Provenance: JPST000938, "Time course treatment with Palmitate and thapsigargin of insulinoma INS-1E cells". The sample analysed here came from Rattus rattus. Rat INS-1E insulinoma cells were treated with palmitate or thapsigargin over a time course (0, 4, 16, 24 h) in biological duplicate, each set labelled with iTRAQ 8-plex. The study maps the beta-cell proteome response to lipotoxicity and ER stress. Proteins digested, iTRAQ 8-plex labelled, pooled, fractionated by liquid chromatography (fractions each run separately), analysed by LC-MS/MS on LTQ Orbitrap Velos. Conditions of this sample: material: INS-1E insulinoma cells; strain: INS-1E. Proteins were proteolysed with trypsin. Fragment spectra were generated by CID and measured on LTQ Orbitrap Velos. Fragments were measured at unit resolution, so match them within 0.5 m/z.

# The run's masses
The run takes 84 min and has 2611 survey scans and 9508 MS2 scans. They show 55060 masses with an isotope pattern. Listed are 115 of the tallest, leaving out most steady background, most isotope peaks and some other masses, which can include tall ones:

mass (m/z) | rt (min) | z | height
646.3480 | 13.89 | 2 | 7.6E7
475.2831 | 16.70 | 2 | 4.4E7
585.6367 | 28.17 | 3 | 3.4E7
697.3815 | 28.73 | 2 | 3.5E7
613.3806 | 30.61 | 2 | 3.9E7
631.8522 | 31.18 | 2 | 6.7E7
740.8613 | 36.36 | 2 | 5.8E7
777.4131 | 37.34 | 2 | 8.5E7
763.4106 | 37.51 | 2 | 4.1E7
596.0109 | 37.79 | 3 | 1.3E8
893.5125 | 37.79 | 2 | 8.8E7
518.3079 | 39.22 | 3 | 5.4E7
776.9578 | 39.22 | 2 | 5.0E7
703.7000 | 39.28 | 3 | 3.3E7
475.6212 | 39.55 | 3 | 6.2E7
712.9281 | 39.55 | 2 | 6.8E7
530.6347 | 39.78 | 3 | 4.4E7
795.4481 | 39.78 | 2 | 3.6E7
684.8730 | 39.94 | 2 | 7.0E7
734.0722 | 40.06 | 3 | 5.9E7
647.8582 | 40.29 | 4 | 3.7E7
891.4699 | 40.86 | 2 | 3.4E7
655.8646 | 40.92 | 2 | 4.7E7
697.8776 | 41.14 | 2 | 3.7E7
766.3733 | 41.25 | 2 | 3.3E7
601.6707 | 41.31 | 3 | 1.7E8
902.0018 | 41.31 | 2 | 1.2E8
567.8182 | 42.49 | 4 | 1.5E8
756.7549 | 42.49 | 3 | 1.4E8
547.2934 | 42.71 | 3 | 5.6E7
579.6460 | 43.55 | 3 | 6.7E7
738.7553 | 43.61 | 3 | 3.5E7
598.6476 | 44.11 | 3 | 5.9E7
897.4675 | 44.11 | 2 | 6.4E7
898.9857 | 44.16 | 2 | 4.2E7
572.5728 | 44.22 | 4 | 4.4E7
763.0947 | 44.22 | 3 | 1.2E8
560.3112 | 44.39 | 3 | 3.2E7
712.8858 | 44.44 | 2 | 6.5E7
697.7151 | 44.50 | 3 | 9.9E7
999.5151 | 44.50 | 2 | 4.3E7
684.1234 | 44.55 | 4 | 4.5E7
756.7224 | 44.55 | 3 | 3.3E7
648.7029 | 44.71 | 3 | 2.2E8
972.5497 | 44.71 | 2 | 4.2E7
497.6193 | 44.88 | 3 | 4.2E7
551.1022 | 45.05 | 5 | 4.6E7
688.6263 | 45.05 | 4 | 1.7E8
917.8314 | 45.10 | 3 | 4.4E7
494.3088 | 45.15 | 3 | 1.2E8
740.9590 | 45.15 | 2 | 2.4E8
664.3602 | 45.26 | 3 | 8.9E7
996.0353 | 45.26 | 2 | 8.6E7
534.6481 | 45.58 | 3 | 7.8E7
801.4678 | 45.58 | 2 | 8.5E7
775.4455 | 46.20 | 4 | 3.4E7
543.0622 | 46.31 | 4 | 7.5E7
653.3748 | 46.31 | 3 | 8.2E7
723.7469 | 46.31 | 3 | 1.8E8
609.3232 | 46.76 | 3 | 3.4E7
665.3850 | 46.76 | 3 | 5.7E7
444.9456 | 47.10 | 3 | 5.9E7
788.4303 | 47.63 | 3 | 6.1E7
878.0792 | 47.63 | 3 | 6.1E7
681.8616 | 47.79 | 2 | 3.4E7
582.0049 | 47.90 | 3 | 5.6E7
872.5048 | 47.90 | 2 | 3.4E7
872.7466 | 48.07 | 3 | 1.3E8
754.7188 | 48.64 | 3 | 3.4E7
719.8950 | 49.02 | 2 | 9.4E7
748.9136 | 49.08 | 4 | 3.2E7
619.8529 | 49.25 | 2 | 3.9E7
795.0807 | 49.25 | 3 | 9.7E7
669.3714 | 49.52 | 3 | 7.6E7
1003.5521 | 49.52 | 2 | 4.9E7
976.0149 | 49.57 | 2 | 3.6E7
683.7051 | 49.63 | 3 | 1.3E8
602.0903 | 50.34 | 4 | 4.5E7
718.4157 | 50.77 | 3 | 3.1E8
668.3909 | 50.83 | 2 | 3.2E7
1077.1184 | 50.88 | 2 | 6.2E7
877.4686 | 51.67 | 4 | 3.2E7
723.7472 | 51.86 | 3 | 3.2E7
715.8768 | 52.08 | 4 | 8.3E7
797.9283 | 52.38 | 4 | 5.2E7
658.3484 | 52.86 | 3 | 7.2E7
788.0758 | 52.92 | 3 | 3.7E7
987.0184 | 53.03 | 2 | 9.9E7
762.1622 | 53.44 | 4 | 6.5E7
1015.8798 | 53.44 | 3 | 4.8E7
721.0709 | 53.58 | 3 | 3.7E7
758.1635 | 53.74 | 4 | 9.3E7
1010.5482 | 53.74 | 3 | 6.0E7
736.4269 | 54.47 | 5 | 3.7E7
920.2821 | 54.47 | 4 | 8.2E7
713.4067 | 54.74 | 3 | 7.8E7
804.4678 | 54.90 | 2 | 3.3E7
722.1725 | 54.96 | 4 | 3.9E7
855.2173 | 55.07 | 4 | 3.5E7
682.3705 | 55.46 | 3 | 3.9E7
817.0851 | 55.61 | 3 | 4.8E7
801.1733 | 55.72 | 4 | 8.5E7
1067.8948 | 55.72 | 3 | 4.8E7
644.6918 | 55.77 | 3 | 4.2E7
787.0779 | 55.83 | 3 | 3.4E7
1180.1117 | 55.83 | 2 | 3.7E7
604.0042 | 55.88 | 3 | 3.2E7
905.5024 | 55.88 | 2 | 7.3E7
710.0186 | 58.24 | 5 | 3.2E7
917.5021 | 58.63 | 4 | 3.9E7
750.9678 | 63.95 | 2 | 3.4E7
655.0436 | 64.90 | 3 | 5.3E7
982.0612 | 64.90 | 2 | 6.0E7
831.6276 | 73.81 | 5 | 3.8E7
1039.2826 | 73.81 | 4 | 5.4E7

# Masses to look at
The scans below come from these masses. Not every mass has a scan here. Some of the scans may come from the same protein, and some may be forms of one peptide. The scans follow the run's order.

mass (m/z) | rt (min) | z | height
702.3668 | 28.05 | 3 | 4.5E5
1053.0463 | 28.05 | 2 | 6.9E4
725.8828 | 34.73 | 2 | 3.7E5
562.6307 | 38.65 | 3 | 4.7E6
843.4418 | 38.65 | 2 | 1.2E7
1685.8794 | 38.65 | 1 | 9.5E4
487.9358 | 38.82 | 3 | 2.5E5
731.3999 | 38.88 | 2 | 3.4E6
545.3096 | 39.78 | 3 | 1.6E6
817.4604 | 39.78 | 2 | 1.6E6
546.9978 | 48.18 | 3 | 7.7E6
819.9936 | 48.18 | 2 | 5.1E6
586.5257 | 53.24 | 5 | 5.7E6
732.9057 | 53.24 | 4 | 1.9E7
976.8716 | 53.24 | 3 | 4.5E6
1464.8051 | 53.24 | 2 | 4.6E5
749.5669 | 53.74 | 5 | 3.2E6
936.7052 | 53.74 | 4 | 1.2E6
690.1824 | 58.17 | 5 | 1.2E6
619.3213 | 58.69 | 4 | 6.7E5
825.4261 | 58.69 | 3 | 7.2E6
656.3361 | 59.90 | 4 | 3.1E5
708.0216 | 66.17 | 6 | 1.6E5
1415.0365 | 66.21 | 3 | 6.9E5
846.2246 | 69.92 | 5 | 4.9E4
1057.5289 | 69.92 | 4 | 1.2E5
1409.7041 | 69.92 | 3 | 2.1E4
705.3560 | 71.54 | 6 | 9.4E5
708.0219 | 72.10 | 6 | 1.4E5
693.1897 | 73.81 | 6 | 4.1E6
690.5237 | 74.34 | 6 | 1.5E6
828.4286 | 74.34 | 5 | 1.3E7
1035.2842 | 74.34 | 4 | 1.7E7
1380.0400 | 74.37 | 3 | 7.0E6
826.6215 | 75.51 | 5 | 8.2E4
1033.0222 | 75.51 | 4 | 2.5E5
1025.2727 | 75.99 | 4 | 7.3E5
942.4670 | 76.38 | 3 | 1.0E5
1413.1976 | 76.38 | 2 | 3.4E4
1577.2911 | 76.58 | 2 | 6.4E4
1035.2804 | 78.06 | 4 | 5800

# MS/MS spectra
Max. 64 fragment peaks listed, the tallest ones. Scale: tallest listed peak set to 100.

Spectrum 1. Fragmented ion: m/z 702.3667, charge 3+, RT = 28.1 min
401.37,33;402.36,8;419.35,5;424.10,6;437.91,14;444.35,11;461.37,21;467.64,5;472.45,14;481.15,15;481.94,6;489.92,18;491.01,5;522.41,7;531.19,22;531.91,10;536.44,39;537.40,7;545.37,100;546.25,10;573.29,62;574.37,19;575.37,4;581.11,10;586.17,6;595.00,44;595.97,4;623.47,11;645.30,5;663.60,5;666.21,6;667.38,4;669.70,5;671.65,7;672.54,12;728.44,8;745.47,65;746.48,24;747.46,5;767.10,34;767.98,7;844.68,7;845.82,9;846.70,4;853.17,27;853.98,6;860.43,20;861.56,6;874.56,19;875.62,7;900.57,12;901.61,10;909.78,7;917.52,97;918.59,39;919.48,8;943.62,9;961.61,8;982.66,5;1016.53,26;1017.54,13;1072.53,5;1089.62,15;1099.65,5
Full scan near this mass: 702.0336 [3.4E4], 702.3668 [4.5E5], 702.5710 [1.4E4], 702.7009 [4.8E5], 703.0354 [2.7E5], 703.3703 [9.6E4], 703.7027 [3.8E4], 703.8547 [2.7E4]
Proposed sequence: (+304.21)-RPSTQSQVGDGDGDLIR (very strong)
From: RAB36, member RAS oncogene family (Rab36, A0ABK0L3X9, Rattus norvegicus)
Assignments: y3+ at 401.37, y3+ isotope at 402.36, b5++ at 437.91, b1+ at 461.37, b7++ at 545.37, y5+ at 573.29, y5+ isotope at 574.37, b8++ at 595.00, b9++ at 623.47, b3+ at 645.30, b4-H2O+ or y7-NH3+ at 728.44, y7+ at 745.47, b12++ at 767.10, b14++ at 853.17, y8+ at 860.43, y8+ isotope at 861.56, b5+ at 874.56, b5+ isotope at 875.62, b15-H2O++ at 900.57, y9+ at 917.52, y9+ isotope at 918.59, b6-H2O+ at 943.62, b6+ at 961.61, y10+ at 1016.53, y10+ isotope at 1017.54, b7+ at 1089.62

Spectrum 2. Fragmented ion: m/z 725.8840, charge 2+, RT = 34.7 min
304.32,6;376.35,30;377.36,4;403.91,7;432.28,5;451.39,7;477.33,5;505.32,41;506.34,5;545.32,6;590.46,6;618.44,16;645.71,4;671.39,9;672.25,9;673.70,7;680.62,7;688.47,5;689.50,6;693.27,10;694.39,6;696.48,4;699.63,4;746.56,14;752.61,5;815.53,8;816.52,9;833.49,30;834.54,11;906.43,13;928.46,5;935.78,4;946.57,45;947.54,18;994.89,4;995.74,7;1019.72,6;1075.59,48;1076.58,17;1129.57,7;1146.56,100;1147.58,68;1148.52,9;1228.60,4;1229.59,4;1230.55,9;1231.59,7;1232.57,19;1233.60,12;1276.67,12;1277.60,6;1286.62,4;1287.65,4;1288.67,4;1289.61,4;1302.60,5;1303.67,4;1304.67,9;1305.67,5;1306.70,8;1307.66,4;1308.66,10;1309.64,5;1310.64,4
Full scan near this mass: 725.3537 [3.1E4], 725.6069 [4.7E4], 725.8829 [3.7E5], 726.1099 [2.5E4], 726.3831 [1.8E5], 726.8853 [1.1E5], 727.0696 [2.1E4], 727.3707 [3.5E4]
Proposed sequence: (+304.21)-AEIQC(+57.02)LQER (very strong)
From: A-kinase anchoring protein 9 (Akap9, A0A0G2K548, Rattus norvegicus)
Assignments: y2+ at 304.32, b1+ at 376.35, b1+ isotope at 377.36, y3+ at 432.28, a2+ at 477.33, b2+ at 505.32, b2+ isotope at 506.34, y4+ at 545.32, a3+ at 590.46, b3+ at 618.44, b4+ at 746.56, y6-H2O+ at 815.53, y6-NH3+ at 816.52, y6+ at 833.49, y6+ isotope at 834.54, b5+ at 906.43, y7-H2O+ at 928.46, y7+ at 946.57, y7+ isotope at 947.54, b6+ at 1019.72, y8+ at 1075.59, y8+ isotope at 1076.58, b7-H2O+ at 1129.57, b8+ at 1276.67, b8+ isotope at 1277.60

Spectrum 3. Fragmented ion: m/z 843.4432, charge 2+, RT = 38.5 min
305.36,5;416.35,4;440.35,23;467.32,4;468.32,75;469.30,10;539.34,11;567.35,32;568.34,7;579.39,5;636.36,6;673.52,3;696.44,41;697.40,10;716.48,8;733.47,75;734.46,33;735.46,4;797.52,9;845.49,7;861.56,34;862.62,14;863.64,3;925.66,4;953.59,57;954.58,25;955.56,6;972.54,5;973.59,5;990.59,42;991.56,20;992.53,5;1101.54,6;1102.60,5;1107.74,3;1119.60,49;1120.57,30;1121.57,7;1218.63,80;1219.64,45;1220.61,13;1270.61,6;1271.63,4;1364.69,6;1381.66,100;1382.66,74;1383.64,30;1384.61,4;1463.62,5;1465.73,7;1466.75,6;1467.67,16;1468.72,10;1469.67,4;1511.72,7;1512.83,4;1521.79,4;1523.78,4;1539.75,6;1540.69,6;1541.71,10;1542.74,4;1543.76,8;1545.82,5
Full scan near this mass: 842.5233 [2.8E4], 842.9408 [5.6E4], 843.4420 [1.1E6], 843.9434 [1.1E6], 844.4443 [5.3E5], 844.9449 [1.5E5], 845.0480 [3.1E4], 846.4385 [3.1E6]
Proposed sequence: (+304.21)-YVEEQPGYLQR (very strong)
From: MICOS complex subunit (Apool, A6IV95, Rattus norvegicus)
Assignments: y3+ at 416.35, a1+ at 440.35, b1+ at 468.32, b1+ isotope at 469.30, a2+ at 539.34, b2+ at 567.35, b2+ isotope at 568.34, y4+ at 579.39, y5+ at 636.36, b3+ at 696.44, b3+ isotope at 697.40, y6-NH3+ at 716.48, y6+ at 733.47, y6+ isotope at 734.46, a4+ at 797.52, y7+ at 861.56, y7+ isotope at 862.62, b5+ at 953.59, b5+ isotope at 954.58, y8-H2O+ at 972.54, y8+ at 990.59, y8+ isotope at 991.56, y9-H2O+ at 1101.54, b7+ at 1107.74, y9+ at 1119.60, y9+ isotope at 1120.57, y10+ at 1218.63, y10+ isotope at 1219.64, b8+ at 1270.61, b8+ isotope at 1271.63, b10+ at 1511.72, b10+ isotope at 1512.83

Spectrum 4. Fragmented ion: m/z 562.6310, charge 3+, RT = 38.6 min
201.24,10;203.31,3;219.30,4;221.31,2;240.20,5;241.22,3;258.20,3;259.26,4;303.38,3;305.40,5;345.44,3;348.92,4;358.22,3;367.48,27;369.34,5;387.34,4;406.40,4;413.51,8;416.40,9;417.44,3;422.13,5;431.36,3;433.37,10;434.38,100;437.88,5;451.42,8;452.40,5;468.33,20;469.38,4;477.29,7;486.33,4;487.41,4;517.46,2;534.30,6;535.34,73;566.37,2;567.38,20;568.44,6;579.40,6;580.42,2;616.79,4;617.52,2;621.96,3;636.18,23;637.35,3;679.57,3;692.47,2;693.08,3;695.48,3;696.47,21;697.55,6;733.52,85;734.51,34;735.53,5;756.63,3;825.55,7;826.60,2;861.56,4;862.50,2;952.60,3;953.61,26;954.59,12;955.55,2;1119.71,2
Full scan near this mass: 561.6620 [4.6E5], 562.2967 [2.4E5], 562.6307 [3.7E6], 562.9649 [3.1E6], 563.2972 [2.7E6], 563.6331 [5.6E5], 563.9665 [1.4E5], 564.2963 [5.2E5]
Same neutral mass as scan 3, at another charge and at about the same time. Shared peaks include that scan's b2+, b3+, b5+, y3+, y4+, y6+, y7+ and y9+.
Proposed sequence: (+304.21)-YVEEQPGYLQR (very strong)
From: MICOS complex subunit (Apool, A6IV95, Rattus norvegicus)
Assignments: y2+ at 303.38, y6++ at 367.48, b4++ at 413.51, y3+ at 416.40, y3+ isotope at 417.44, y7++ at 431.36, b1+ at 468.33, b1+ isotope at 469.38, b5++ at 477.29, b2+ at 567.38, b2+ isotope at 568.44, y4+ at 579.40, y4+ isotope at 580.42, b8++ at 636.18, b9++ at 692.47, b3+ at 696.47, b3+ isotope at 697.55, y6+ at 733.52, y6+ isotope at 734.51, b10++ at 756.63, b4+ at 825.55, b4+ isotope at 826.60, y7+ at 861.56, y7+ isotope at 862.50, b5+ at 953.61, b5+ isotope at 954.59, y9+ at 1119.71

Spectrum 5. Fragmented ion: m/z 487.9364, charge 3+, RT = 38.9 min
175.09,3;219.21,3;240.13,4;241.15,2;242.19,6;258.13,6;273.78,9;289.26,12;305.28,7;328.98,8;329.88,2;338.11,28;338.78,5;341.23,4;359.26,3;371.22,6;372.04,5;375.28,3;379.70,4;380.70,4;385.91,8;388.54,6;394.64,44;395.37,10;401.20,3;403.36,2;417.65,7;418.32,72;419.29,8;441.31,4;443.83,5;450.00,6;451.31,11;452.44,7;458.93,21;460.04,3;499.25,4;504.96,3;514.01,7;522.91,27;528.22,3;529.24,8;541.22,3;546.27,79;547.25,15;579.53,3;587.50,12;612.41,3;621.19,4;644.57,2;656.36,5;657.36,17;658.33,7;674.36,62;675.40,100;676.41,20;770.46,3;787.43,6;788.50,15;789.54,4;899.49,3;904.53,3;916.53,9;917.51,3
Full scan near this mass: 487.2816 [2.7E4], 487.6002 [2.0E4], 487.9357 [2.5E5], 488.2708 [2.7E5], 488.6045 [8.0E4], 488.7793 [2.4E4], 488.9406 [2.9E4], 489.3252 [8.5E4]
Proposed sequence: (+304.21)-LQELQQENR (very strong)
From: A-kinase anchoring protein 9 (Akap9, A0A0G2K548, Rattus norvegicus)
Assignments: y1+ at 175.09, y4++ at 273.78, y2+ at 289.26, y5++ or b3++ at 338.11, b4++ or y6++ at 394.64, y3-NH3+ at 401.20, b1+ or y3+ at 418.32, y7++ or b5++ at 458.93, y8++ or b6++ at 522.91, y4+ at 546.27, y4+ isotope at 547.25, b7++ at 587.50, y5-H2O+ at 656.36, y5-NH3+ or b3-H2O+ at 657.36, y5+ at 674.36, b3+ at 675.40, b3+ isotope at 676.41, y6+ at 787.43, b4+ at 788.50, b4+ isotope at 789.54, b5+ or y7+ at 916.53

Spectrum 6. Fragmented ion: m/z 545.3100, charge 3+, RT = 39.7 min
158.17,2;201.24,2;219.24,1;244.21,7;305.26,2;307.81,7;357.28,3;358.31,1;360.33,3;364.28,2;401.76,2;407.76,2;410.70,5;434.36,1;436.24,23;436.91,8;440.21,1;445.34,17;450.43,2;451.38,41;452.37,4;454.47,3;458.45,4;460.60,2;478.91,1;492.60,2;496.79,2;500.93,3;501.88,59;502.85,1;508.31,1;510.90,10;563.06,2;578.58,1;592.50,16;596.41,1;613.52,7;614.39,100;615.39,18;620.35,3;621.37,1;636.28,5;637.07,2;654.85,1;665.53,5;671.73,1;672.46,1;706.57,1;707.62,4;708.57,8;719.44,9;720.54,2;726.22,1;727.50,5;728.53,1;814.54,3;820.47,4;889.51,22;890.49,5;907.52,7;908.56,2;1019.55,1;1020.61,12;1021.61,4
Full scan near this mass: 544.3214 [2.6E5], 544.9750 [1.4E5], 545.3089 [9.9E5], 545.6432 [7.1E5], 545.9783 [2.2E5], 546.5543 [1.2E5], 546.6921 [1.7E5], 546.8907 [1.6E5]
Proposed sequence: (+304.21)-EEGVTSLYK(+304.21) (very strong)
From: Mitochondrial carnitine/acylcarnitine carrier protein (Slc25a20, P97521, Rattus norvegicus)
Assignments: y2++ at 307.81, b4++ at 360.33, b5-H2O++ at 401.76, b5++ at 410.70, b6-H2O++ at 445.34, y1+ at 451.38, y1+ isotope at 452.37, b6++ at 454.47, y5++ at 458.45, b7-H2O++ at 501.88, b7++ at 510.90, y2+ at 614.39, y2+ isotope at 615.39, b3+ at 620.35, b3+ isotope at 621.37, b4+ at 719.44, b4+ isotope at 720.54, y3+ at 727.50, y3+ isotope at 728.53, y4+ at 814.54, b5+ at 820.47, b6-H2O+ at 889.51, b6-H2O+ isotope at 890.49, b6+ at 907.52, b6+ isotope at 908.56, b7+ at 1020.61, b7+ isotope at 1021.61

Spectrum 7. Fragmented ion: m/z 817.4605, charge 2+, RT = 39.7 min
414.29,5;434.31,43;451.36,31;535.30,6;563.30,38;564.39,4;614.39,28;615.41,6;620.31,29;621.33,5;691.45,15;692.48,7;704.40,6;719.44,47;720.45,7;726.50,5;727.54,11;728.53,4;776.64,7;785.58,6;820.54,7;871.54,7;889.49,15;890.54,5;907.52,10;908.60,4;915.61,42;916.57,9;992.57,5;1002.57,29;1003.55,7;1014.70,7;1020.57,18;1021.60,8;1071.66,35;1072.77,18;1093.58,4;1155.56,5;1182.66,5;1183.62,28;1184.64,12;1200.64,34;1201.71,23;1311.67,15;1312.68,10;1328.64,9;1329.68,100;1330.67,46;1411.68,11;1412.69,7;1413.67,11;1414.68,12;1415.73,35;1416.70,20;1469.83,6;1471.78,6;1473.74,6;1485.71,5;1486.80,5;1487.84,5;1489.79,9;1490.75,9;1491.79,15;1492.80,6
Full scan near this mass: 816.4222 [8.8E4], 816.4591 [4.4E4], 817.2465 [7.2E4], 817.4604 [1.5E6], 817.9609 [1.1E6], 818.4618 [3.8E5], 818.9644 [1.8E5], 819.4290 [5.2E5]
Same neutral mass as scan 6, in a different charge state and at about the same time. Shared peaks include scan 6's b3+, b4+, b5+, b6+, b7+, y1+, y2+ and y3+.
Proposed sequence: (+304.21)-EEGVTSLYK(+304.21) (very strong)
From: Mitochondrial carnitine/acylcarnitine carrier protein (Slc25a20, P97521, Rattus norvegicus)
Assignments: b1+ at 434.31, y1+ at 451.36, a2+ at 535.30, b2+ at 563.30, b2+ isotope at 564.39, y2+ at 614.39, y2+ isotope at 615.41, b3+ at 620.31, b3+ isotope at 621.33, a4+ at 691.45, b4+ at 719.44, b4+ isotope at 720.45, y3+ at 727.54, y3+ isotope at 728.53, b5+ at 820.54, b6-H2O+ at 889.49, b6-H2O+ isotope at 890.54, b6+ at 907.52, b6+ isotope at 908.60, y5+ at 915.61, y5+ isotope at 916.57, a7+ at 992.57, b7-H2O+ at 1002.57, y6+ at 1014.70, b7+ at 1020.57, b7+ isotope at 1021.60, y7+ at 1071.66, y7+ isotope at 1072.77, a8+ at 1155.56, y8-H2O+ at 1182.66, b8+ at 1183.62, b8+ isotope at 1184.64, y8+ at 1200.64, y8+ isotope at 1201.71

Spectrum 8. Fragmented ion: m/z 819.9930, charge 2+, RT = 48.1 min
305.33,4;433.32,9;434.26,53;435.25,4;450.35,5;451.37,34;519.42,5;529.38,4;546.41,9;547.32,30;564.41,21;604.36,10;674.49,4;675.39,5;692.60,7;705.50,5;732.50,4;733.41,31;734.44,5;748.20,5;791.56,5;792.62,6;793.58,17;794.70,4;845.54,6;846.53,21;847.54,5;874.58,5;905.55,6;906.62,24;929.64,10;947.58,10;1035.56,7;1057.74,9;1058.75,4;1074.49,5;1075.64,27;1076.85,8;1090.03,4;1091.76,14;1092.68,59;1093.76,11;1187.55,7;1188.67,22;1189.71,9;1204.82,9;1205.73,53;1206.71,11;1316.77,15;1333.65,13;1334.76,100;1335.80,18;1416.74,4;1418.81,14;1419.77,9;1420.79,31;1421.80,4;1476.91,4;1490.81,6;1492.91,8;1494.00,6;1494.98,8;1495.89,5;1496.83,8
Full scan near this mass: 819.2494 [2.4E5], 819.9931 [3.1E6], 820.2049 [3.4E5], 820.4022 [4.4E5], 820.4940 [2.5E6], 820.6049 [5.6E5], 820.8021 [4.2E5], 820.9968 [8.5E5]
Proposed sequence: (+304.21)-EIGELTQLK(+304.21) (very strong)
From: Ras suppressor protein 1 (Rsu1, A0A8I5ZQM5, Rattus norvegicus)
Assignments: y1-H2O+ at 433.32, b1+ at 434.26, b1+ isotope at 435.25, y1+ at 451.37, a2+ at 519.42, b2-H2O+ at 529.38, y2-H2O+ at 546.41, b2+ at 547.32, y2+ at 564.41, b3+ at 604.36, y3-H2O+ at 674.49, y3-NH3+ at 675.39, y3+ at 692.60, a4+ at 705.50, b4+ at 733.41, b4+ isotope at 734.44, y4+ at 793.58, y4+ isotope at 794.70, b5+ at 846.53, b5+ isotope at 847.54, y5+ at 906.62, b6-H2O+ at 929.64, b6+ at 947.58, y6+ at 1035.56, b7-H2O+ at 1057.74, b7-H2O+ isotope at 1058.75, b7+ at 1075.64, y7+ at 1092.68, y7+ isotope at 1093.76, b8+ at 1188.67, b8+ isotope at 1189.71, y8+ at 1205.73, y8+ isotope at 1206.71

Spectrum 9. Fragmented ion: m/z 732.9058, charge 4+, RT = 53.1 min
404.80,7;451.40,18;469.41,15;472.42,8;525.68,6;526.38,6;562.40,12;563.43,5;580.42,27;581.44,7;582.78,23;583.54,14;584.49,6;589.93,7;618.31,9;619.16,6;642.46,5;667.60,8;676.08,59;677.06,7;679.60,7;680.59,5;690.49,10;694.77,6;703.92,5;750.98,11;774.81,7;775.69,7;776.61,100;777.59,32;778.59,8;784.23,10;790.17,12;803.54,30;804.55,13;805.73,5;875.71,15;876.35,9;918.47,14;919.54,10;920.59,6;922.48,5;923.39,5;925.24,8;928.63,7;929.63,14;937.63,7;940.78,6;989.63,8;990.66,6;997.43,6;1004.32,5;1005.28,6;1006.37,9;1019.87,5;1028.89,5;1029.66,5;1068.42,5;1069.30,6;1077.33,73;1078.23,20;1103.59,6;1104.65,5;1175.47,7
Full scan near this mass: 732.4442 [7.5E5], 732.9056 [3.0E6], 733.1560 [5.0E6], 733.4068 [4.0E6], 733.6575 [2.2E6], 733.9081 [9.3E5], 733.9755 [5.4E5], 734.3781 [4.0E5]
Proposed sequence: (+304.21)-ARFEELNADLFRGTLDPVEK(+304.21) (very strong)
From: Heat shock cognate 71 kDa protein (Hspa8, P63018, Rattus norvegicus)
Assignments: y1+ at 451.40, b5++ at 469.41, y2-H2O+ at 562.40, y2+ at 580.42, y2+ isotope at 581.44, b7++ at 582.78, b8++ at 618.31, b9++ at 676.08, y17+++ or b17+++ at 750.98, y4+ at 776.61, y4+ isotope at 777.59, y11++ at 790.17, b5+ at 937.63, b16++ at 1077.33

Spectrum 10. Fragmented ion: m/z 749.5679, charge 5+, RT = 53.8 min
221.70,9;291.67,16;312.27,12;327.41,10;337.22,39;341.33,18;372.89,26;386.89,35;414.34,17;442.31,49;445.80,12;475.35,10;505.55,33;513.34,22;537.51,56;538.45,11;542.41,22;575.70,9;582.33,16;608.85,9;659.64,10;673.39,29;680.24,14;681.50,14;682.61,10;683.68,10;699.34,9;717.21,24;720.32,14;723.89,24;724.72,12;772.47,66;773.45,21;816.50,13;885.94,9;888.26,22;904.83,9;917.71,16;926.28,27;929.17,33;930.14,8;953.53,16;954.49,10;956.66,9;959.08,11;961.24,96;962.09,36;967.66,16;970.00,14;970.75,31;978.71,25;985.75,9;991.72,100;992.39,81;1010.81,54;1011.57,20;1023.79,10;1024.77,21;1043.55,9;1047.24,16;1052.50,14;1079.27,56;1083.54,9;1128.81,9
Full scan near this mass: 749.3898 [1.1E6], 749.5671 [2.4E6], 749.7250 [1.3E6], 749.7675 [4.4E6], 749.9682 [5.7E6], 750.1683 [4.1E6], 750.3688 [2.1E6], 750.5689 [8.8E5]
Proposed sequence: (+304.21)-HAC(+57.02)VPVDFEEVHVSSNADEEDIRNAIM(+15.99)AIR (very strong)
From: Isocitrate dehydrogenase [NAD] subunit gamma 1, mitochondrial (Idh3g, P41565, Rattus norvegicus)
Assignments: b1++ at 221.70, b3++ at 337.22, y3-H2O+ at 341.33, b4++ at 386.89, a1+ at 414.34, b1+ at 442.31, b2+ at 513.34, y9++ at 537.51, b7++ at 542.41, y11++ at 659.64, b3+ at 673.39, y12++ at 723.89, b4+ at 772.47, b4+ isotope at 773.45, y16++ at 917.71, b22+++ at 929.17, y17++ at 961.24, y26+++ at 991.72, y18++ at 1010.81, y27+++ at 1024.77, y19++ at 1079.27, b7+ at 1083.54, y20++ at 1128.81

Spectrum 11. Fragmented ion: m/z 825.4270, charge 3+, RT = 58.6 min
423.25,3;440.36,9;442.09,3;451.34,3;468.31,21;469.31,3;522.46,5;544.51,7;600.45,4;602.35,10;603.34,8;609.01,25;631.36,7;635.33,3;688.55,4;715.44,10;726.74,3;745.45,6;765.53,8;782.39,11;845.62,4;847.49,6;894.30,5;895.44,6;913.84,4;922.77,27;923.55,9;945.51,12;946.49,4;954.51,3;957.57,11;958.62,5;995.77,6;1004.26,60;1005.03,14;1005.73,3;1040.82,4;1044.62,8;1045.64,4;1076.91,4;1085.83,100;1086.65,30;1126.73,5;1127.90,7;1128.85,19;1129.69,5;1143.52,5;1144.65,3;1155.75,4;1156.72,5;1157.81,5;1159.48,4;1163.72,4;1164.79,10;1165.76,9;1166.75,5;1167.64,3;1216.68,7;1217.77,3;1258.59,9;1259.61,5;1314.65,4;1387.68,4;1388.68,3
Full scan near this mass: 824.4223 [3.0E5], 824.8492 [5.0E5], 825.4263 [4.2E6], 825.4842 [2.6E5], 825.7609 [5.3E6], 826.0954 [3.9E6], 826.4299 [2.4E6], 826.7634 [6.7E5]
Proposed sequence: (+304.21)-YYGGAEVVDEIELLC(+57.02)QRR (very strong)
From: Serine hydroxymethyltransferase (Shmt2, A6HQW0, Rattus norvegicus)
Assignments: y6++ at 423.25, a1+ at 440.36, b1+ at 468.31, b1+ isotope at 469.31, y4-NH3+ at 602.35, y9++ at 609.01, b2+ at 631.36, y5-NH3+ at 715.44, b4+ at 745.45, y12++ at 765.53, y6+ at 845.62, y16++ at 922.77, b6+ at 945.51, b6+ isotope at 946.49, y7-NH3+ at 957.57, y7-NH3+ isotope at 958.62, y17++ at 1004.26, b7+ at 1044.62, b7+ isotope at 1045.64, y9+ at 1216.68, y9+ isotope at 1217.77, b9+ at 1258.59, b9+ isotope at 1259.61, y10-NH3+ at 1314.65, b10+ at 1387.68, b10+ isotope at 1388.68

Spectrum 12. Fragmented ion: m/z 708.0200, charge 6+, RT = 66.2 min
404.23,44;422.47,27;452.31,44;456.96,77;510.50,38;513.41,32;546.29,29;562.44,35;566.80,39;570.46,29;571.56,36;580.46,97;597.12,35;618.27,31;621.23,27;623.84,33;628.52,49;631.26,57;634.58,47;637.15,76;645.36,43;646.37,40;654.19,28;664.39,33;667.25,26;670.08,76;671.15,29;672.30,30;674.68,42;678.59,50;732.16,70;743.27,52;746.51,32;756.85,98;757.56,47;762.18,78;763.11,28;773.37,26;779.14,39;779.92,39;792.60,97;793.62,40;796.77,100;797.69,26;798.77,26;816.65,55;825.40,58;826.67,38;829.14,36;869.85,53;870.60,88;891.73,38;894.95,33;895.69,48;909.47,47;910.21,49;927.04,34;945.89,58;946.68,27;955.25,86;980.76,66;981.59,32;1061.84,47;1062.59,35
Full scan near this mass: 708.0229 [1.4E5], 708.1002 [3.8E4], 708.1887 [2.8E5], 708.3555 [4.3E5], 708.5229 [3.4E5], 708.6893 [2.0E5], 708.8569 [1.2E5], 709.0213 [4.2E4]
Proposed sequence: (+304.21)-FQSSAVM(+15.99)ALQEAC(+57.02)ESYLVGLFEDTNLC(+57.02)AIH(+15.99)AK(+304.21) (very weak)
From: a variant or close relative of Histone H3 (H3c13, A6KLN8, Rattus norvegicus), if the peptide is right
Assignments: b1+ at 452.31, b2+ at 580.46, b3+ at 667.25, b5+ at 825.40

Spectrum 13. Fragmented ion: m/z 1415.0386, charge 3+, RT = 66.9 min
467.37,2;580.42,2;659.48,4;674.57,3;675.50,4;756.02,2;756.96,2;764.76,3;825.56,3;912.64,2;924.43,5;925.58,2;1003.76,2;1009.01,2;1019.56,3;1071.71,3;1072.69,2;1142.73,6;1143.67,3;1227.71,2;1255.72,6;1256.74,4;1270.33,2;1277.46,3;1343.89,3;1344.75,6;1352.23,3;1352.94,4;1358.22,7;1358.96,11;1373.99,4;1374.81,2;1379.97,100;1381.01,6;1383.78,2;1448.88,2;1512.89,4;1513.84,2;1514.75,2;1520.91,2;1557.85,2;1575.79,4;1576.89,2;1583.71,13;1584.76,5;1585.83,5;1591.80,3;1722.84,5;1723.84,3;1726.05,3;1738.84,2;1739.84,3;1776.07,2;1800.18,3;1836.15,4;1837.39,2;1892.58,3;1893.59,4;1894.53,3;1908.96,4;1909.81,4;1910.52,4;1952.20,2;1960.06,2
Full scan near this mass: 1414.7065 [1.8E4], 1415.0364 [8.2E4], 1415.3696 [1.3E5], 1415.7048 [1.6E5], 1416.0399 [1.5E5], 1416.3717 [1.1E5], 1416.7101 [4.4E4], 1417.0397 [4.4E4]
Proposed sequence: (+304.21)-FQSSAVM(+15.99)ALQEAC(+57.02)ESYLVGLFEDTNLC(+57.02)AIH(+15.99)AK(+304.21) (moderate)
From: a variant or close relative of Histone H3 (H3c13, A6KLN8, Rattus norvegicus), if the peptide is right
Assignments: b2+ at 580.42, y9++ at 674.57, y3+ at 675.50, b5+ at 825.56, b6+ at 924.43, b6+ isotope at 925.58, y6+ at 1019.56, b7+ at 1071.71, b7+ isotope at 1072.69, b9+ at 1255.72, b9+ isotope at 1256.74, b10+ at 1383.78, b23++ at 1448.88, b11+ at 1512.89, b11+ isotope at 1513.84, b12+ at 1583.71, b12+ isotope at 1584.76, y11+ at 1591.80, y12+ at 1738.84, y14+ at 1908.96, y14+ isotope at 1909.81, b15+ at 1960.06

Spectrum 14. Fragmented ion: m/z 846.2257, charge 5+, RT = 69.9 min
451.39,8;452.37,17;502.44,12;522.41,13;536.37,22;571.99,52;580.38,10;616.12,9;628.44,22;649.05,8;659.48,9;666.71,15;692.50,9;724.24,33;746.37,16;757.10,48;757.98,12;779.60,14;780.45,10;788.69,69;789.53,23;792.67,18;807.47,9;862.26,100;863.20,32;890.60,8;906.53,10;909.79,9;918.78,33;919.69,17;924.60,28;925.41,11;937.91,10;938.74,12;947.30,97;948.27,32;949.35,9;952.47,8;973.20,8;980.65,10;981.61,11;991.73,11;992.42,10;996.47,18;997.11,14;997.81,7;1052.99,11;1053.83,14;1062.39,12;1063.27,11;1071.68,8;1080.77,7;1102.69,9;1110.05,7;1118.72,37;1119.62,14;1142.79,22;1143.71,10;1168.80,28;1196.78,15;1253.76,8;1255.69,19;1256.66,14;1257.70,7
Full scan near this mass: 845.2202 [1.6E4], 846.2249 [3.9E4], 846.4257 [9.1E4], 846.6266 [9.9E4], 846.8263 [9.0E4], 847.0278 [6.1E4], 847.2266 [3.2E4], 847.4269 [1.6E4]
Proposed sequence: (+304.21)-FQSSAVM(+15.99)ALQEAC(+57.02)ESYLVGLFEDTNLC(+57.02)AIHAK(+304.21) (very strong)
From: a variant or close relative of Histone H3 (H3c13, A6KLN8, Rattus norvegicus)
Assignments: y1+ at 451.39, b1+ at 452.37, y6++ at 502.44, y2+ at 522.41, b8++ at 571.99, b2+ at 580.38, y8++ at 616.12, y3+ at 659.48, y10++ at 724.24, y17+++ or b11++ at 757.10, y11++ at 788.69, b5-H2O+ at 807.47, y12++ at 862.26, b6-H2O+ at 906.53, y13++ at 918.78, b6+ at 924.60, b6+ isotope at 925.41, y14++ at 947.30, b16++ at 1062.39, b7+ at 1071.68, b17++ at 1118.72, b8+ at 1142.79, b8+ isotope at 1143.71, b19++ at 1196.78, b9+ at 1255.69, b9+ isotope at 1256.66

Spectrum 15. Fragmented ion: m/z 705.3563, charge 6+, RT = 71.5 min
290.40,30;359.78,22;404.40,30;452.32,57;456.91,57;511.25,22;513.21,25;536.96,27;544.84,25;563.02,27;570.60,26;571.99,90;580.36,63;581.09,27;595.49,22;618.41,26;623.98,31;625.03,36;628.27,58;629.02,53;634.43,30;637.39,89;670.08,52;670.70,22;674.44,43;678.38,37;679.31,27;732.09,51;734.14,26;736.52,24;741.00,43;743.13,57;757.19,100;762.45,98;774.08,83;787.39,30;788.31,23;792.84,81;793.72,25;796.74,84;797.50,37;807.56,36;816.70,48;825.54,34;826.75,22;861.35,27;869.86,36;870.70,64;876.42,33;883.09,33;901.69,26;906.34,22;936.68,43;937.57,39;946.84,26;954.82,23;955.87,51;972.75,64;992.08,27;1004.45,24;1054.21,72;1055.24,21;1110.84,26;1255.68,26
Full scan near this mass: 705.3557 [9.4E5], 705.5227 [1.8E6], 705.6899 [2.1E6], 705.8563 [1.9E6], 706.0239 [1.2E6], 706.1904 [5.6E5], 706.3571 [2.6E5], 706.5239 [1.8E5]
Proposed sequence: (+304.21)-FQSSAVM(+15.99)ALQEAC(+57.02)ESYLVGLFEDTNLC(+57.02)AIHAK(+304.21) (weak) or (+304.21)-FQSSAVMALQEAC(+57.02)ESYLVGLFEDTNLC(+57.02)AIH(+15.99)AK(+304.21) (very weak)
Same sequence; the site is what is uncertain.
From: a variant or close relative of Histone H3 (H3c13, A6KLN8, Rattus norvegicus), if the peptide is right
Assignments for the leading candidate: b1+ at 452.32, b2+ at 580.36, b4-H2O+ at 736.52, b5+ or y5-H2O+ at 825.54, b9+ at 1255.68

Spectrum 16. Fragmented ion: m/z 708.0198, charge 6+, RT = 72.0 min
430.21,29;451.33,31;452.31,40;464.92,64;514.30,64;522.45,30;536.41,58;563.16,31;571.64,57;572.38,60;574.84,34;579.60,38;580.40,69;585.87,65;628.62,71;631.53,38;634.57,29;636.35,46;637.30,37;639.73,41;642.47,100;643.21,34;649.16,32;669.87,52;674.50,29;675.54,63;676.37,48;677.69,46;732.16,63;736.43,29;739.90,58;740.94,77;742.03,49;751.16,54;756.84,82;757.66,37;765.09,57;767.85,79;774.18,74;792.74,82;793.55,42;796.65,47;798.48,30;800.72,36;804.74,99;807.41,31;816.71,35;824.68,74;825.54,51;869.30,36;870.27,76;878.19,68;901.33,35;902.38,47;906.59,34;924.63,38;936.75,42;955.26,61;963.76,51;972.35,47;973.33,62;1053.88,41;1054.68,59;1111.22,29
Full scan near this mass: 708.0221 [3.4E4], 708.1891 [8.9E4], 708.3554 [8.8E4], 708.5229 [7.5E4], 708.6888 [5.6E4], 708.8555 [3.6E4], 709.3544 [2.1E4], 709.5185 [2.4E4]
Proposed sequence: (+304.21)-FQSSAVM(+15.99)ALQEAC(+57.02)ESYLVGLFEDTNLC(+57.02)AIH(+15.99)AK(+304.21) (weak)
From: a variant or close relative of Histone H3 (H3c13, A6KLN8, Rattus norvegicus), if the peptide is right
Assignments: y5++ at 430.21, y1+ at 451.33, b1+ at 452.31, y2+ at 522.45, b2+ at 580.40, y9++ at 674.50, y3+ at 675.54, b4-H2O+ at 736.43, b6+ at 924.63

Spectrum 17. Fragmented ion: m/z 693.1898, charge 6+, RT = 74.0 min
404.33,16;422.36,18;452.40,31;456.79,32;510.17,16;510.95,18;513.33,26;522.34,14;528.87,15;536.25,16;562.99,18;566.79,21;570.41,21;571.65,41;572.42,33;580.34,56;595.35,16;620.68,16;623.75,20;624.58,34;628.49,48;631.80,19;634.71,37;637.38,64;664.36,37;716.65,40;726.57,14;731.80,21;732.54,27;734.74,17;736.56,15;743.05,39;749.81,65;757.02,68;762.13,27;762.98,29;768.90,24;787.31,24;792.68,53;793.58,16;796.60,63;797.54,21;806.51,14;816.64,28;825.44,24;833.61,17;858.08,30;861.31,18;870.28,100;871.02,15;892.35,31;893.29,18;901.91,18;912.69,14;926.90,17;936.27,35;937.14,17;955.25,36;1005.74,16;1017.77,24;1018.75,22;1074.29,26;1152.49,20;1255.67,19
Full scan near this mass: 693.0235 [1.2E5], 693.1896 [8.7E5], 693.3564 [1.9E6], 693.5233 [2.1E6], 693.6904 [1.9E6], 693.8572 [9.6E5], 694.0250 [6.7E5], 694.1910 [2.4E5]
Proposed sequence: (+304.21)-FQSSAVM(+15.99)ALQEASEAYLVGLFEDTNLC(+57.02)AIH(+15.99)AK(+304.21) (very weak)
From: Histone H3 (H3c13, A6KLN8, Rattus norvegicus), if the peptide is right
Assignments: b1+ at 452.40, y2+ at 522.34, y7++ at 566.79, b2+ at 580.34, y11++ at 796.60, b5+ at 825.44, y20+++ at 858.08, y14++ at 955.25, b16++ at 1017.77, b17++ at 1074.29, b9+ at 1255.67

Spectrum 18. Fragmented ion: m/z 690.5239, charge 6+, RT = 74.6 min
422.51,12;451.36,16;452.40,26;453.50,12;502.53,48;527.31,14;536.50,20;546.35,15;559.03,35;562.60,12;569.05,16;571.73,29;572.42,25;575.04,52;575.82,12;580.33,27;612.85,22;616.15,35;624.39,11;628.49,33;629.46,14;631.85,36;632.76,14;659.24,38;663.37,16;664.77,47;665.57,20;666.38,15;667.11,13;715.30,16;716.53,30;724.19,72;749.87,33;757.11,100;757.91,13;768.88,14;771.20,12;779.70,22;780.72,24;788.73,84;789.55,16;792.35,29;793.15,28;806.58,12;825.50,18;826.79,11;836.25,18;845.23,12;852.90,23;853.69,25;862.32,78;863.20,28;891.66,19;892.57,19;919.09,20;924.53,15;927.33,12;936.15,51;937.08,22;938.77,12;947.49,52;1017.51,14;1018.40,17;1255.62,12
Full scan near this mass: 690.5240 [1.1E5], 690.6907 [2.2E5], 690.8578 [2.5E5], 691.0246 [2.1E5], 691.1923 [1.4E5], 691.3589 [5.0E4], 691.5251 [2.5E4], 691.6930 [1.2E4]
Proposed sequence: (+304.21)-FQSSAVM(+15.99)ALQEASEAYLVGLFEDTNLC(+57.02)AIHAK(+304.21) (very strong)
From: Histone H3 (H3c13, A6KLN8, Rattus norvegicus)
Assignments: y5++ at 422.51, y1+ at 451.36, b1+ at 452.40, y6++ at 502.53, y7++ at 559.03, b2+ at 580.33, y8++ at 616.15, b9++ at 628.49, y3+ at 659.24, y10++ at 724.19, y17+++ or b11++ at 757.11, y11++ at 788.73, b5+ or y5-H2O+ at 825.50, b6+ at 924.53, b9+ at 1255.62

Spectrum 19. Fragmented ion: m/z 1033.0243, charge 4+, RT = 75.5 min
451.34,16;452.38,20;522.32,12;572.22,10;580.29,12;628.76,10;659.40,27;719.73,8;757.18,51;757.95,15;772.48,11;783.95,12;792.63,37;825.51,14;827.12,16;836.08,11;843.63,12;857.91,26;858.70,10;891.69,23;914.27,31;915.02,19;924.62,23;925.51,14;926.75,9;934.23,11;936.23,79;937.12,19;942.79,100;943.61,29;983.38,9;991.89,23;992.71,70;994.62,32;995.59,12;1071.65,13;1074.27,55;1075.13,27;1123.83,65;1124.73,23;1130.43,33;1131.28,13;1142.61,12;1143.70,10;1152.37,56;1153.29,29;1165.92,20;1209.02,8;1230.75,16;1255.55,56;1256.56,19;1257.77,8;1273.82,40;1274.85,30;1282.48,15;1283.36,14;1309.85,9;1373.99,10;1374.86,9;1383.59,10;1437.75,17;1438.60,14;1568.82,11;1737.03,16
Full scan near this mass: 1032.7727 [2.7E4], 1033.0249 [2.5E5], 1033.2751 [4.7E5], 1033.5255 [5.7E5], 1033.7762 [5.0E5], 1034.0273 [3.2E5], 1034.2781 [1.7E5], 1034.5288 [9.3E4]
Compared with scan 18, this peptide measures about 9.03 Da lighter. Recurring here: scan 18's b1+, b2+, b6+, y1+ and y3+. Moved by the same mass, divided by the ion's charge: scan 18's y10++ to 719.73, y11++ to 783.95.
Proposed sequence: (+304.21)-FQSSAVM(+15.99)ALQEASEAYLVGLFEDTNLC(+47.98)AIHAK(+304.21) (strong)
From: Histone H3 (H3c13, A6KLN8, Rattus norvegicus)
Assignments: y1+ at 451.34, b1+ at 452.38, y2+ at 522.32, b2+ at 580.29, y3+ at 659.40, y10++ at 719.73, b11++ at 757.18, y4+ at 772.48, y11++ at 783.95, b12++ at 792.63, b5+ at 825.51, y5+ at 843.63, y13++ at 914.27, b6+ at 924.62, b6+ isotope at 925.51, b15++ at 936.23, y14++ at 942.79, y6+ at 994.62, y6+ isotope at 995.59, b7+ at 1071.65, b17++ at 1074.27, b18++ at 1123.83, y17++ at 1130.43, b8+ at 1142.61, b8+ isotope at 1143.70, b19++ at 1152.37, y18++ at 1165.92, b20++ at 1209.02, y20++ at 1273.82, b21++ at 1282.48, y22++ at 1373.99, y10+ or y23++ at 1437.75

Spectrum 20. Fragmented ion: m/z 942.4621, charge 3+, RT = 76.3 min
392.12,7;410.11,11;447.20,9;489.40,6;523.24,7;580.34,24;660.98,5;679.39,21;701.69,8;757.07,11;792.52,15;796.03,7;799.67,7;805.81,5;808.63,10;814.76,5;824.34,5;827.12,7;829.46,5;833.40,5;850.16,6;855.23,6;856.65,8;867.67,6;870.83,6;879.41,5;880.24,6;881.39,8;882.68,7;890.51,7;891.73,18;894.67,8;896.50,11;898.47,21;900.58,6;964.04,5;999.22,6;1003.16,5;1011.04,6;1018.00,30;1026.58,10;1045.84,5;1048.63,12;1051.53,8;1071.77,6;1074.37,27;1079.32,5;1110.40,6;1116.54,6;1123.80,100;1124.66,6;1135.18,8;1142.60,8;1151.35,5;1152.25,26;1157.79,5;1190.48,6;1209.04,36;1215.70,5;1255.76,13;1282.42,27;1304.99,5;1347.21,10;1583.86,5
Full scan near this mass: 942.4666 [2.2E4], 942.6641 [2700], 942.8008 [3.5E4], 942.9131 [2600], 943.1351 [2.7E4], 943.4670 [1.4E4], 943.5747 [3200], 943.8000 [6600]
Against scan 19, this peptide measures about 1303.70 Da lighter. Shared peaks include scan 19's b8+, b11++, b17++, b18++, b19++, b20++ and b21++.
Proposed sequence: (+304.21)-FQSSAVM(+15.99)ALQEASEAYLVGLFED (strong)
From: Histone H3 (H3c13, A6KLN8, Rattus norvegicus)
Assignments: y3-H2O+ at 392.12, y3+ at 410.11, y4+ at 523.24, y5+ at 580.34, y6+ at 679.39, b11++ at 757.07, y7+ at 792.52, b13-H2O++ at 827.12, b14-H2O++ at 891.73, a6+ at 896.50, b14++ at 900.58, y9+ at 1026.58, b17++ at 1074.37, b18++ at 1123.80, b8+ at 1142.60, b19++ at 1152.25, b20++ at 1209.04, b9+ at 1255.76, b21++ at 1282.42, b12+ at 1583.86

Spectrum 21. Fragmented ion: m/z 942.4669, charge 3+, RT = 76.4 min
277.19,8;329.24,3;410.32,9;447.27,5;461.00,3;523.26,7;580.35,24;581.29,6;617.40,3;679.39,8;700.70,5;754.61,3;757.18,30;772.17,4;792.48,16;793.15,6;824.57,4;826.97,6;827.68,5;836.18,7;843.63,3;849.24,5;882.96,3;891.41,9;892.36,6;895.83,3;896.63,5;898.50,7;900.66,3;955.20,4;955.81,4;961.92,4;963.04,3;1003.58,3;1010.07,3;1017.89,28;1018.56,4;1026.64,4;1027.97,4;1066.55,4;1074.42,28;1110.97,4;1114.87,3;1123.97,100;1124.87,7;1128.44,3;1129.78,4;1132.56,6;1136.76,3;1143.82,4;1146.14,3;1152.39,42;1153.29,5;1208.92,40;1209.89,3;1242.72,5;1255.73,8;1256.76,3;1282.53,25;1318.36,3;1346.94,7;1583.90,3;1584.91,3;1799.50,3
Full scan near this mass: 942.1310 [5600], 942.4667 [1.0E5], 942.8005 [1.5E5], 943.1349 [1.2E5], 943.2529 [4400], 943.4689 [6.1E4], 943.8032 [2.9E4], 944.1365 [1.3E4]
Same precursor as scan 20 and at about the same time. Shared peaks include scan 20's b19++, b20++, b21++, y3+, y4+, y6+, y7+ and y9+.
Proposed sequence: (+304.21)-FQSSAVM(+15.99)ALQEASEAYLVGLFED (strong)
From: Histone H3 (H3c13, A6KLN8, Rattus norvegicus)
Assignments: y3+ at 410.32, y4+ at 523.26, y5+ or b2+ at 580.35, y6+ at 679.39, b11++ at 757.18, y7+ at 792.48, b13-H2O++ at 826.97, b13++ at 836.18, b14-H2O++ at 891.41, b14++ at 900.66, b16++ at 1017.89, y9+ at 1026.64, b17++ at 1074.42, b18++ at 1123.97, b19++ at 1152.39, b20++ at 1208.92, y11+ at 1242.72, b9+ at 1255.73, b9+ isotope at 1256.76, b21++ at 1282.53, b22++ at 1346.94, b12+ at 1583.90, b12+ isotope at 1584.91

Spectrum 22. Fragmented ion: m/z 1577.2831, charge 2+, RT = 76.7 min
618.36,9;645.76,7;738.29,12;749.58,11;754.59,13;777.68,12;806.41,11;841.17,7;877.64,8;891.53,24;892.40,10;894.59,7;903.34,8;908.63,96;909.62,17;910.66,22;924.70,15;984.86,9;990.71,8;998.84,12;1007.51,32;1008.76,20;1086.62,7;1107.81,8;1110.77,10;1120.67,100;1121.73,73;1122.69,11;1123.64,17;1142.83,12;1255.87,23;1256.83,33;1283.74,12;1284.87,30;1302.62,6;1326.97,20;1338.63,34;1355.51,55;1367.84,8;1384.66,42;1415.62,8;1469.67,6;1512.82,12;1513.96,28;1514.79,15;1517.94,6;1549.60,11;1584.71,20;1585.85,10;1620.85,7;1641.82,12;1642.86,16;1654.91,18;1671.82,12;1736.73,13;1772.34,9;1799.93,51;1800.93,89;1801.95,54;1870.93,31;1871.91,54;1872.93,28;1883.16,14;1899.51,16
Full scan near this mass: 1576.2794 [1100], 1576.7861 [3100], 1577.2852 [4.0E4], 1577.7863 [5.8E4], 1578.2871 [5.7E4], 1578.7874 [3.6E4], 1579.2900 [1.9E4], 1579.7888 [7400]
Compared with scan 21, the neutral mass is about 328.17 Da heavier. Shared peaks include that scan's b9+. Moved by the same mass: that scan's y3+ to 738.29 (y6+ here), y6+ to 1007.51 (y9+ here), y7+ to 1120.67 (y10+ here).
Proposed sequence: (+304.21)-FQSSAVM(+15.99)ALQEASEAYLVGLFEDTNL (strong)
From: Histone H3 (H3c13, A6KLN8, Rattus norvegicus)
Assignments: y6+ at 738.29, b4+ at 754.59, y8-NH3+ at 891.53, y8-NH3+ isotope at 892.40, y8+ at 908.63, y8+ isotope at 909.62, b6+ at 924.70, y9+ at 1007.51, y10+ at 1120.67, y10+ isotope at 1121.73, b8+ at 1142.83, b9+ at 1255.87, y11+ at 1283.74, b11+ at 1512.82, y15+ at 1641.82, a13+ at 1642.86, b14+ at 1799.93, b15+ at 1870.93

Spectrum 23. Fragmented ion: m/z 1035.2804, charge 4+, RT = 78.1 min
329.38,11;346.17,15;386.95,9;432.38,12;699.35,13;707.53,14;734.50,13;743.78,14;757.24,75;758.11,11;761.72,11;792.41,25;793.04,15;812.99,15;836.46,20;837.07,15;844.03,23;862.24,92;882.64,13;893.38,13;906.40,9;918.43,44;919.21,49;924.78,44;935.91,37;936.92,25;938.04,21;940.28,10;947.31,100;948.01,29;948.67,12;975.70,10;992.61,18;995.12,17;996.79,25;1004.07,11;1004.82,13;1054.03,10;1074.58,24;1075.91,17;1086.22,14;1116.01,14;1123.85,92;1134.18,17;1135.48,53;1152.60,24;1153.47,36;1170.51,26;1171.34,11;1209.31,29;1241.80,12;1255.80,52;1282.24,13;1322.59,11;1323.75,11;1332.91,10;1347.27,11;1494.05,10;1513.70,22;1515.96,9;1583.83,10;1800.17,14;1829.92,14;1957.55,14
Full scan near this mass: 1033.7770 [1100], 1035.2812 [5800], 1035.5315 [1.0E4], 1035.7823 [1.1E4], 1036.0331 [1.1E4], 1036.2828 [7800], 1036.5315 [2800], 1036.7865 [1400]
Relative to scan 19, the neutral mass is about 9.02 Da heavier. Shared peaks include that scan's b6+, b18++ and b21++. Moved by the same mass, divided by the ion's charge: scan 19's y14++ to 947.31, y18++ to 1170.51.
Proposed sequence: (+304.21)-FQSSAVM(+15.99)ALQEASEAYLVGLFEDTNLC(+57.02)AIHAK(+304.21) (strong)
From: Histone H3 (H3c13, A6KLN8, Rattus norvegicus)
Assignments: y4++ at 386.95, y12++ at 862.24, b6+ at 924.78, y14++ at 947.31, y15++ at 996.79, b18++ at 1123.85, y18++ at 1170.51, b9+ at 1255.80, b21++ at 1282.24, b12+ at 1583.83, b14+ at 1800.17

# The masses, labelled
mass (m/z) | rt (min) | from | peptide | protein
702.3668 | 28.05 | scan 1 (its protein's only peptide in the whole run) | (+304.21)-RPSTQSQVGDGDGDLIR | Rab36 (rests on one peptide)
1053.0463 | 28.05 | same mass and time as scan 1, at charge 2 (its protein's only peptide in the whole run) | (+304.21)-RPSTQSQVGDGDGDLIR | Rab36 (rests on one peptide)
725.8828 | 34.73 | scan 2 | (+304.21)-AEIQC(+57.02)LQER | Akap9
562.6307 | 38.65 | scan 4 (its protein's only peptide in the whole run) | (+304.21)-YVEEQPGYLQR | Apool (rests on one peptide)
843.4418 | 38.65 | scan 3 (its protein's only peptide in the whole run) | (+304.21)-YVEEQPGYLQR | Apool (rests on one peptide)
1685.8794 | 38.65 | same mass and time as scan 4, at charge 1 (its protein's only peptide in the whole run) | (+304.21)-YVEEQPGYLQR | Apool (rests on one peptide)
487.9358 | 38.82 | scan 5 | (+304.21)-LQELQQENR | Akap9
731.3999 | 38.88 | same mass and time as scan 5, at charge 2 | (+304.21)-LQELQQENR | Akap9
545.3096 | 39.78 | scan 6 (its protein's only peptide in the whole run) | (+304.21)-EEGVTSLYK(+304.21) | Slc25a20 (rests on one peptide)
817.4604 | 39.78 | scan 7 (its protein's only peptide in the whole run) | (+304.21)-EEGVTSLYK(+304.21) | Slc25a20 (rests on one peptide)
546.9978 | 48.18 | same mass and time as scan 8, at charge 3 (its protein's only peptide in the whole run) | (+304.21)-EIGELTQLK(+304.21) | Rsu1 (rests on one peptide)
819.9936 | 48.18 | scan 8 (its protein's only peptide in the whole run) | (+304.21)-EIGELTQLK(+304.21) | Rsu1 (rests on one peptide)
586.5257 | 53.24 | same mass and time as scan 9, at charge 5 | (+304.21)-ARFEELNADLFRGTLDPVEK(+304.21) | Hspa8
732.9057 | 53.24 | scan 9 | (+304.21)-ARFEELNADLFRGTLDPVEK(+304.21) | Hspa8
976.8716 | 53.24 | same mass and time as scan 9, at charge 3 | (+304.21)-ARFEELNADLFRGTLDPVEK(+304.21) | Hspa8
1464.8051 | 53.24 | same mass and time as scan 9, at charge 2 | (+304.21)-ARFEELNADLFRGTLDPVEK(+304.21) | Hspa8
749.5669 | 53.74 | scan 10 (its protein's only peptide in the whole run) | (+304.21)-HAC(+57.02)VPVDFEEVHVSSNADEEDIRNAIM(+15.99)AIR | Idh3g (rests on one peptide)
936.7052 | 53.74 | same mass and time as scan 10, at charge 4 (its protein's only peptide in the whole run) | (+304.21)-HAC(+57.02)VPVDFEEVHVSSNADEEDIRNAIM(+15.99)AIR | Idh3g (rests on one peptide)
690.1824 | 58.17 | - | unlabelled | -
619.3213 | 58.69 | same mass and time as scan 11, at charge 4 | (+304.21)-YYGGAEVVDEIELLC(+57.02)QRR | Shmt2
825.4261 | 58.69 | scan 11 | (+304.21)-YYGGAEVVDEIELLC(+57.02)QRR | Shmt2
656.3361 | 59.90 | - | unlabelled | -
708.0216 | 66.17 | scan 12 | (+304.21)-FQSSAVM(+15.99)ALQEAC(+57.02)ESYLVGLFEDTNLC(+57.02)AIH(+15.99)AK(+304.21) (only a guess) | a variant or close relative of H3c13, if the peptide is right
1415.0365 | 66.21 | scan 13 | (+304.21)-FQSSAVM(+15.99)ALQEAC(+57.02)ESYLVGLFEDTNLC(+57.02)AIH(+15.99)AK(+304.21) (uncertain) | a variant or close relative of H3c13, if the peptide is right
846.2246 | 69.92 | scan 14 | (+304.21)-FQSSAVM(+15.99)ALQEAC(+57.02)ESYLVGLFEDTNLC(+57.02)AIHAK(+304.21) | a variant or close relative of H3c13
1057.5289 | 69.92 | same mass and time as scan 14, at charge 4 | (+304.21)-FQSSAVM(+15.99)ALQEAC(+57.02)ESYLVGLFEDTNLC(+57.02)AIHAK(+304.21) | a variant or close relative of H3c13
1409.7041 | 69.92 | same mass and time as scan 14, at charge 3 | (+304.21)-FQSSAVM(+15.99)ALQEAC(+57.02)ESYLVGLFEDTNLC(+57.02)AIHAK(+304.21) | a variant or close relative of H3c13
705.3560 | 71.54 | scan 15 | (+304.21)-FQSSAVM(+15.99)ALQEAC(+57.02)ESYLVGLFEDTNLC(+57.02)AIHAK(+304.21) (only a guess) | a variant or close relative of H3c13, if the peptide is right
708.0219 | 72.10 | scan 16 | (+304.21)-FQSSAVM(+15.99)ALQEAC(+57.02)ESYLVGLFEDTNLC(+57.02)AIH(+15.99)AK(+304.21) (only a guess) | a variant or close relative of H3c13, if the peptide is right
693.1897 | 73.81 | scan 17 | (+304.21)-FQSSAVM(+15.99)ALQEASEAYLVGLFEDTNLC(+57.02)AIH(+15.99)AK(+304.21) (only a guess) | H3c13, if the peptide is right
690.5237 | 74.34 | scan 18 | (+304.21)-FQSSAVM(+15.99)ALQEASEAYLVGLFEDTNLC(+57.02)AIHAK(+304.21) | H3c13
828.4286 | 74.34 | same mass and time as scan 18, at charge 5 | (+304.21)-FQSSAVM(+15.99)ALQEASEAYLVGLFEDTNLC(+57.02)AIHAK(+304.21) | H3c13
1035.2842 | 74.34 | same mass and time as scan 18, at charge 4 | (+304.21)-FQSSAVM(+15.99)ALQEASEAYLVGLFEDTNLC(+57.02)AIHAK(+304.21) | H3c13
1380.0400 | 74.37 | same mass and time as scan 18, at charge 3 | (+304.21)-FQSSAVM(+15.99)ALQEASEAYLVGLFEDTNLC(+57.02)AIHAK(+304.21) | H3c13
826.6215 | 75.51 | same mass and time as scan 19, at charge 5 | (+304.21)-FQSSAVM(+15.99)ALQEASEAYLVGLFEDTNLC(+47.98)AIHAK(+304.21) | H3c13
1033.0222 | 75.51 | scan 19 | (+304.21)-FQSSAVM(+15.99)ALQEASEAYLVGLFEDTNLC(+47.98)AIHAK(+304.21) | H3c13
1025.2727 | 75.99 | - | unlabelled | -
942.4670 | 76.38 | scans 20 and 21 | (+304.21)-FQSSAVM(+15.99)ALQEASEAYLVGLFED | H3c13
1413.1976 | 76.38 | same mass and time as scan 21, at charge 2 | (+304.21)-FQSSAVM(+15.99)ALQEASEAYLVGLFED | H3c13
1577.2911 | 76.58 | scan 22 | (+304.21)-FQSSAVM(+15.99)ALQEASEAYLVGLFEDTNL | H3c13
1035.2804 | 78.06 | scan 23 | (+304.21)-FQSSAVM(+15.99)ALQEASEAYLVGLFEDTNLC(+57.02)AIHAK(+304.21) | H3c13

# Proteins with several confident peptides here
- Scans 2 and 5: 2 peptides of A-kinase anchoring protein 9 (Akap9, A0A0G2K548, Rattus norvegicus). These scans cover residues 1317-1325 and 2209-2217 of its 3847 residues.
- Scans 14, 18, 19, 20, 21, 22 and 23: 4 peptides of Histone H3 (H3c13, A6KLN8, Rattus norvegicus) or of its close relatives. Scans 12, 13, 15, 16 and 17 may belong here too.